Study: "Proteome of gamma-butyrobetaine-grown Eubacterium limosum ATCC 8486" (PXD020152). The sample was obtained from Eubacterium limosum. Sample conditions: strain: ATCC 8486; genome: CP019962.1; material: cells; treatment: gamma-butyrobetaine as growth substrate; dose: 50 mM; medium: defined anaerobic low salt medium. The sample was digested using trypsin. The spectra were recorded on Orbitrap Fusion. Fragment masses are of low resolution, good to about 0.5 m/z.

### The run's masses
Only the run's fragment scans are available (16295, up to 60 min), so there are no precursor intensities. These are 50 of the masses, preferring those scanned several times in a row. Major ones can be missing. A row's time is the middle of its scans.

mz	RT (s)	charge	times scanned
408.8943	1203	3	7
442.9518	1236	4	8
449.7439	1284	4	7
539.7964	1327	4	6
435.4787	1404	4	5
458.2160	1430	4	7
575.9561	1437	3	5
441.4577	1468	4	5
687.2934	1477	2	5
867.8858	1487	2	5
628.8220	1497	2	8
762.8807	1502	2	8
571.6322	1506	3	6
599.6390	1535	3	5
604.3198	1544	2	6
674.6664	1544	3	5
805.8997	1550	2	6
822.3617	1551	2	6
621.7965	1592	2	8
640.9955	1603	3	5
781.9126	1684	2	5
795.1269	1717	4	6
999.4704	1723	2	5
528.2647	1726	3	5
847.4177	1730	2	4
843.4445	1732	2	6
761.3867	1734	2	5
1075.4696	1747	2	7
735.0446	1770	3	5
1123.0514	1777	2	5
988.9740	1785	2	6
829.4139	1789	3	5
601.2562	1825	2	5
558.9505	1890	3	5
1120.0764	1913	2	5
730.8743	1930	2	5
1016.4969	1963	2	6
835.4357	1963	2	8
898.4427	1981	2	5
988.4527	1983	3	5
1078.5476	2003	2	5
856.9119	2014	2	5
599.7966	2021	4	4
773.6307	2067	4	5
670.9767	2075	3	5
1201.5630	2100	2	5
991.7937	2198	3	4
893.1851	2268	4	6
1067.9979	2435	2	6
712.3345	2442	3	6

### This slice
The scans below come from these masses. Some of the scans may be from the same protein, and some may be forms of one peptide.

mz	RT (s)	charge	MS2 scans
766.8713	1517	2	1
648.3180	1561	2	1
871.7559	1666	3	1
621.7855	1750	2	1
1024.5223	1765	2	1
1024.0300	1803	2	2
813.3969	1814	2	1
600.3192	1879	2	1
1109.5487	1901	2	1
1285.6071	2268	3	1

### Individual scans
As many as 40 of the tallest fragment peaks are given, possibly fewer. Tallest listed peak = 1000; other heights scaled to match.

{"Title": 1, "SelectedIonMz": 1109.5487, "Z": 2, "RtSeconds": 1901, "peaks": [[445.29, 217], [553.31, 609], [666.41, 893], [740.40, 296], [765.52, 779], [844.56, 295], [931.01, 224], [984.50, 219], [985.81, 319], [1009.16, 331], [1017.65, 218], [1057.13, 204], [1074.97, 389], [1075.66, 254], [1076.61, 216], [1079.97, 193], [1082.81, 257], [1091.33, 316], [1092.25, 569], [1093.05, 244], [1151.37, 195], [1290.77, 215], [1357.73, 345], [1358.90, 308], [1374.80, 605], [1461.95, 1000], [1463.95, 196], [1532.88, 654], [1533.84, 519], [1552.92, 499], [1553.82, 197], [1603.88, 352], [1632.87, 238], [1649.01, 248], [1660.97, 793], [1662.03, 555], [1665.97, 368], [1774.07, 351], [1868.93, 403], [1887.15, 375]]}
Best hit: TTQNIGAASGNQFYVLGYTGR
Est. probability: 0.99
Runners-up: none
From: Peptidase S8/S53 domain-containing protein (B2M23_13750, A0AAC9QW08)
Peaks accounted for:
553.31  y5
666.41  y6
765.52  y7
1075.66  y9
1374.80  y12
1461.95  y13
1532.88  y14
1603.88  y15
1660.97  y16
1774.07  y17
445.29  b4
844.56  b9
1290.77  b13
1552.92  b15
1665.97  b16
1357.73  y12-NH3
740.40  b8-NH3
1649.01  b16-NH3
1076.61  y9 isotope
1358.90  y12-NH3 isotope
1533.84  y14 isotope
1553.82  b15 isotope
1662.03  y16 isotope

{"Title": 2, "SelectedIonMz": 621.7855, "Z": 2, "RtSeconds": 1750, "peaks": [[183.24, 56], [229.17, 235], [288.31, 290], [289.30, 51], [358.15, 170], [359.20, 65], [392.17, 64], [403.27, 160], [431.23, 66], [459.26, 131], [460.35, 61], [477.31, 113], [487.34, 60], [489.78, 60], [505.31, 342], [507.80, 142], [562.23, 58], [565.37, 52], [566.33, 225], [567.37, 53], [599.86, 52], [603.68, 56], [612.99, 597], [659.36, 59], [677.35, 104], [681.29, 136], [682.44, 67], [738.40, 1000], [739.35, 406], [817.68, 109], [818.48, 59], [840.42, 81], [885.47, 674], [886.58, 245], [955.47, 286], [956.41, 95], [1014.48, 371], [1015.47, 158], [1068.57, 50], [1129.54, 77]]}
Best hit: LDEFGDYDLR
Est. probability: 0.99
Runners-up: none
From: Peptidase S8/S53 domain-containing protein (B2M23_13750, A0AAC9QW08)
Peaks accounted for:
288.31  y2
403.27  y3
566.33  y4
681.29  y5
738.40  y6
885.47  y7
1014.48  y8
507.80  y8²⁺
1129.54  y9
565.37  y9²⁺
229.17  b2
358.15  b3
505.31  b4
562.23  b5
677.35  b6
840.42  b7
955.47  b8
1068.57  b9
487.34  b4-H2O
659.36  b6-H2O
477.31  a4
612.99  prec-H2O²⁺
567.37  y4 isotope
682.44  y5 isotope
739.35  y6 isotope
886.58  y7 isotope
956.41  b8 isotope
1015.47  y8 isotope

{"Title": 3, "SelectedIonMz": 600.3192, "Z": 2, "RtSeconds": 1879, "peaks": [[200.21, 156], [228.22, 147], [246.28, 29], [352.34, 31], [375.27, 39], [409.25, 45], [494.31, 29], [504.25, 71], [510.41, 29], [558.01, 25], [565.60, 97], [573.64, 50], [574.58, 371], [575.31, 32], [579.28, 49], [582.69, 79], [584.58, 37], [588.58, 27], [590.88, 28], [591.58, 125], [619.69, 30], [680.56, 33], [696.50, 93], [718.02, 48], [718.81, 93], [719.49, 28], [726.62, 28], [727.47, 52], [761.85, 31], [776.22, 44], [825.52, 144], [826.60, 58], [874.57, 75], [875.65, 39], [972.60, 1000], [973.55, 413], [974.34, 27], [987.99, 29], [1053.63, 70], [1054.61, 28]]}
Best hit: NIFEVSTYVK
Est. probability: 0.99
Runners-up: none
From: Peptidase S8/S53 domain-containing protein (B2M23_13750, A0AAC9QW08)
Peaks accounted for:
246.28  y2
409.25  y3
510.41  y4
696.50  y6
825.52  y7
972.60  y8
228.22  b2
375.27  b3
504.25  b4
1053.63  b9
200.21  a2
591.58  prec-H2O²⁺
826.60  y7 isotope
973.55  y8 isotope
1054.61  b9 isotope

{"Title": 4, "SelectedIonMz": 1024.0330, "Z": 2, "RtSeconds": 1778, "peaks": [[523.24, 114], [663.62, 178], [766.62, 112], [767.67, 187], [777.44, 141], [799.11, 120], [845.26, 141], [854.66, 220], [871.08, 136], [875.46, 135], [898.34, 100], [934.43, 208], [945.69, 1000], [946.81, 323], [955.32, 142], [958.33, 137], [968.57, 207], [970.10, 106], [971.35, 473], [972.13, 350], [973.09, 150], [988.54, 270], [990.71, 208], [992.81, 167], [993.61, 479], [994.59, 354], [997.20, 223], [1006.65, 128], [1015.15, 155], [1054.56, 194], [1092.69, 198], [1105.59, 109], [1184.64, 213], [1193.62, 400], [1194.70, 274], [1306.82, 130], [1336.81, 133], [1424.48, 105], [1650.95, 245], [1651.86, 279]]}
Best hit: LLAVGGDDITVTDNGVTSTAK
Est. probability: 0.90
Runners-up: none
From: Peptidase S8/S53 domain-containing protein (B2M23_13750, A0AAC9QW08)
Peaks accounted for:
663.62  y7
777.44  y8
993.61  y10
1092.69  y11
1193.62  y12
1306.82  y13
1650.95  y17
854.66  b9
1054.56  b11
875.46  y9-NH3 or y18²⁺
1015.15  prec-H2O²⁺
994.59  y10 isotope
1194.70  y12 isotope
1651.86  y17 isotope

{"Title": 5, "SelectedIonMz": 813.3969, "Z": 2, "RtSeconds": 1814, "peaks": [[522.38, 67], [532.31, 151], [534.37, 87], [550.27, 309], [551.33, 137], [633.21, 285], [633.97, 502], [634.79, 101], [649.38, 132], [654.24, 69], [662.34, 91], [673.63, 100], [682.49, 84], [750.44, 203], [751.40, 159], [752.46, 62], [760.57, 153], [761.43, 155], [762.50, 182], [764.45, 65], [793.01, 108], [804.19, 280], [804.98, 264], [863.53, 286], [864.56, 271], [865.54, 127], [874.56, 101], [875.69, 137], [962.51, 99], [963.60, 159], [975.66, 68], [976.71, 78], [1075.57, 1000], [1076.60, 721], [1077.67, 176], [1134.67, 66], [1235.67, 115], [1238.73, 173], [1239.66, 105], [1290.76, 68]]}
Best hit: SADLYPLTMAATENK at M+1
Est. probability: 0.99
Runners-up: none
From: Peptidase S8/S53 domain-containing protein (B2M23_13750, A0AAC9QW08)
Peaks accounted for:
633.21  y6
764.45  y7
1075.57  y10
1238.73  y11
550.27  b5
760.57  b7
1134.67  b11
1235.67  b12
532.31  b5-H2O
975.66  b9-NH3
522.38  a5
804.19  prec-H2O²⁺
551.33  b5 isotope
1076.60  y10 isotope
1239.66  y11 isotope

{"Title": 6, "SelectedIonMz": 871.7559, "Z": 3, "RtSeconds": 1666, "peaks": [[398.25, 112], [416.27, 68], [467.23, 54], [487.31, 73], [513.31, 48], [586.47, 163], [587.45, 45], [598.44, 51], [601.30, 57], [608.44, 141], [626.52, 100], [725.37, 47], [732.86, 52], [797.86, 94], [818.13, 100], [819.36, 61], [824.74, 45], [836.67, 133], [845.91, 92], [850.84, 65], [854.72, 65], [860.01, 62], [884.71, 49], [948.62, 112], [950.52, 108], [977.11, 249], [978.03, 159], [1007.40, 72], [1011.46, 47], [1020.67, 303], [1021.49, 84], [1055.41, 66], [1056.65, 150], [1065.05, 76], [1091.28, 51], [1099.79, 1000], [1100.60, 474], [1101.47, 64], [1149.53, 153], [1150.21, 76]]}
Best hit: SGATVSASGSTLMVHGGNN(+0.98)GLLNPDQK
Est. probability: 0.70
Runners-up: SGATVSASGSTLMVHGGN(+0.98)NGLLNPDQK (confidence 0.10)
Same sequence; the site is what is uncertain.
From: Peptidase S8/S53 domain-containing protein (B2M23_13750, A0AAC9QW08), if the peptide is right
Fragments explained for the leading candidate:
487.31  y4
601.30  y5
884.71  y8
797.86  y15²⁺
854.72  y16²⁺
948.62  y18²⁺
977.11  y19²⁺
1020.67  y20²⁺
1099.79  y22²⁺
1149.53  y23²⁺
416.27  b5
950.52  b21²⁺
398.25  b5-H2O
845.91  y16-NH3²⁺ or y16-H2O²⁺

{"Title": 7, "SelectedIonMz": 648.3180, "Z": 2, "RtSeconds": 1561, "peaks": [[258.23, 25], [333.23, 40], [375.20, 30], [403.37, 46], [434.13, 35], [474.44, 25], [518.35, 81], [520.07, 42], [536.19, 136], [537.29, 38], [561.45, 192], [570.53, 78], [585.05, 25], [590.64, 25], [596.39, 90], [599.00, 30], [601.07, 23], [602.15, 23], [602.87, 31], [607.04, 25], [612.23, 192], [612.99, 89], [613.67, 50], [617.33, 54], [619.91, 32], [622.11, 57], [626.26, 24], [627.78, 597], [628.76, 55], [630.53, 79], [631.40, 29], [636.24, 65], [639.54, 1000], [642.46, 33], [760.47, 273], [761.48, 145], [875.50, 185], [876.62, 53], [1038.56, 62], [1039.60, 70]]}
Best hit: VGTYDPSAATWK
Est. probability: 0.99
Runners-up: none
From: Peptidase S8/S53 domain-containing protein (B2M23_13750, A0AAC9QW08)
Peaks accounted for:
333.23  y2
760.47  y7
875.50  y8
1038.56  y9
570.53  y10²⁺
599.00  y11²⁺
258.23  b3
536.19  b5
561.45  y10-H2O²⁺
403.37  b4-H2O
518.35  b5-H2O
639.54  prec-H2O²⁺
537.29  b5 isotope
761.48  y7 isotope
876.62  y8 isotope

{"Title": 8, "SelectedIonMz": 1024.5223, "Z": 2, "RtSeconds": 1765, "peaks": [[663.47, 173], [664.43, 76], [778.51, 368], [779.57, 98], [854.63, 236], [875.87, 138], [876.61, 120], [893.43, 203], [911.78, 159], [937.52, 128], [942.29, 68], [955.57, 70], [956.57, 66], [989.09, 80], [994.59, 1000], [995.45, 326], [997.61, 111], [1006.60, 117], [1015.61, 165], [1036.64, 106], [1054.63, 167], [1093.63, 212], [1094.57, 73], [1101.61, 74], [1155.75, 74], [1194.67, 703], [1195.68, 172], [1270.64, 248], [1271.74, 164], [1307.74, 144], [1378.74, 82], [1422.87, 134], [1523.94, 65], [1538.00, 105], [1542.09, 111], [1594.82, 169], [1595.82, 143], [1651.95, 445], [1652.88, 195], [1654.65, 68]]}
Against scan 4, this peptide measures about 0.98 Da heavier. The peaks in common include scan 4's b9, b11 and y7.
Best hit: LLAVGGDDITVTDN(+0.98)GVTSTAK
Est. probability: 0.90
Runners-up: none
From: Peptidase S8/S53 domain-containing protein (B2M23_13750, A0AAC9QW08)
Peaks accounted for:
663.47  y7
778.51  y8
893.43  y9
994.59  y10
1093.63  y11
1194.67  y12
1307.74  y13
1422.87  y14
1538.00  y15
1594.82  y16
1651.95  y17
911.78  y19²⁺
854.63  b9
955.57  b10
1054.63  b11
1155.75  b12
1270.64  b13
937.52  b10-H2O
1036.64  b11-H2O
1523.94  b16-H2O
1015.61  prec-H2O²⁺
664.43  y7 isotope
779.57  y8 isotope
995.45  y10 isotope
1094.57  y11 isotope
1195.68  y12 isotope
1271.74  b13 isotope
1595.82  y16 isotope
1652.88  y17 isotope

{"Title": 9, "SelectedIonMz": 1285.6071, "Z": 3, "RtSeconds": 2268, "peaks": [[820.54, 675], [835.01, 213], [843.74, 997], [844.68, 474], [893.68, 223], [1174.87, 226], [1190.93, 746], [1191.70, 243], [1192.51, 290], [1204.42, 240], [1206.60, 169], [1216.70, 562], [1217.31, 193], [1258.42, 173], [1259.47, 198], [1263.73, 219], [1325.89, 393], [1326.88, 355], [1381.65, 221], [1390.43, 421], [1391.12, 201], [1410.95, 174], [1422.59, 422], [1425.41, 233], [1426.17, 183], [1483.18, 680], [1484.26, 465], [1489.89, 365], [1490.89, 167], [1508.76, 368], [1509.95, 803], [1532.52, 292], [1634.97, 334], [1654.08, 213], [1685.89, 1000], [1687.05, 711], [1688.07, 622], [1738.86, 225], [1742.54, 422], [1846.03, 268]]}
Best hit: NASVSQGFVDAGAAFDDEQC(+57.02)VPVLNDLTIDGDTATLK at M+1
Est. probability: 0.35
Runners-up: NASVSQGFVDAGAAFDDEQC(+57.02)VPVLN(+0.98)DLTIDGDTATLK (confidence 0.10)
The 1 Da shift has two readings: isotope or deamidation.
From: Peptidase S8/S53 domain-containing protein (B2M23_13750, A0AAC9QW08), if the peptide is right
Fragments explained for the leading candidate:
820.54  y8
1489.89  y14
1685.89  y16
843.74  y16²⁺
1216.70  y22²⁺
1325.89  y24²⁺
1425.41  y27²⁺
1483.18  y28²⁺
1532.52  y29²⁺
1204.42  b13
1422.59  b15
1410.95  b27²⁺
1258.42  b14-NH3
1508.76  b29-H2O²⁺
1490.89  y14 isotope
1687.05  y16 isotope

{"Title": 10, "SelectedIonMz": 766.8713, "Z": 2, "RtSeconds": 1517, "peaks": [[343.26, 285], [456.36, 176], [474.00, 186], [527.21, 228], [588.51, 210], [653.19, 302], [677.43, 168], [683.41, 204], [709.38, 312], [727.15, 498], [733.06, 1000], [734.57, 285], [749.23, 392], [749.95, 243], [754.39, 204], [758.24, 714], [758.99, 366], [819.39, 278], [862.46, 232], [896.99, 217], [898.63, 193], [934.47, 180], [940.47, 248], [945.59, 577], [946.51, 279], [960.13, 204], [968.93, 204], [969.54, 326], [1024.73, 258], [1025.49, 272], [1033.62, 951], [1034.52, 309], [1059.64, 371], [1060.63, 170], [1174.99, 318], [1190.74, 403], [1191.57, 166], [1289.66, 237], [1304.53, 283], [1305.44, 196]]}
Best hit: DKDDNPTQYLPAR
Est. probability: 0.99
Runners-up: none
From: Peptidase S8/S53 domain-containing protein (B2M23_13750, A0AAC9QW08)
Peaks accounted for:
343.26  y3
456.36  y4
945.59  y8
1059.64  y9
1289.66  y11
709.38  y12²⁺
1190.74  b10
758.24  prec-H2O²⁺
946.51  y8 isotope
1060.63  y9 isotope
1191.57  b10 isotope

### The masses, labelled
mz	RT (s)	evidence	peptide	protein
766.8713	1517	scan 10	DKDDNPTQYLPAR	Peptidase S8/S53 domain-containing protein (A0AAC9QW08)
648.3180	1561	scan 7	VGTYDPSAATWK	Peptidase S8/S53 domain-containing protein (A0AAC9QW08)
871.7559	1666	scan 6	SGATVSASGSTLMVHGGNN(+0.98)GLLNPDQK (uncertain)	Peptidase S8/S53 domain-containing protein (A0AAC9QW08), if the peptide is right
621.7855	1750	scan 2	LDEFGDYDLR	Peptidase S8/S53 domain-containing protein (A0AAC9QW08)
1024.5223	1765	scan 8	LLAVGGDDITVTDN(+0.98)GVTSTAK	Peptidase S8/S53 domain-containing protein (A0AAC9QW08)
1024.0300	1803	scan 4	LLAVGGDDITVTDNGVTSTAK	Peptidase S8/S53 domain-containing protein (A0AAC9QW08)
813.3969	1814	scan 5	SADLYPLTMAATENK at M+1	Peptidase S8/S53 domain-containing protein (A0AAC9QW08)
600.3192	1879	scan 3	NIFEVSTYVK	Peptidase S8/S53 domain-containing protein (A0AAC9QW08)
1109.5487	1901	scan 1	TTQNIGAASGNQFYVLGYTGR	Peptidase S8/S53 domain-containing protein (A0AAC9QW08)
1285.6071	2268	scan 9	NASVSQGFVDAGAAFDDEQC(+57.02)VPVLNDLTIDGDTATLK at M+1 (only a guess)	Peptidase S8/S53 domain-containing protein (A0AAC9QW08), if the peptide is right

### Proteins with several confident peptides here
- Scans 1, 2, 3, 4, 5, 7, 8 and 10: 7 peptides of Peptidase S8/S53 domain-containing protein (B2M23_13750, A0AAC9QW08). These scans cover residues 535-547, 758-767, 779-803, 881-892, 911-931 and 1066-1086 of its 1176 residues. Scans 6 and 9 may belong here too.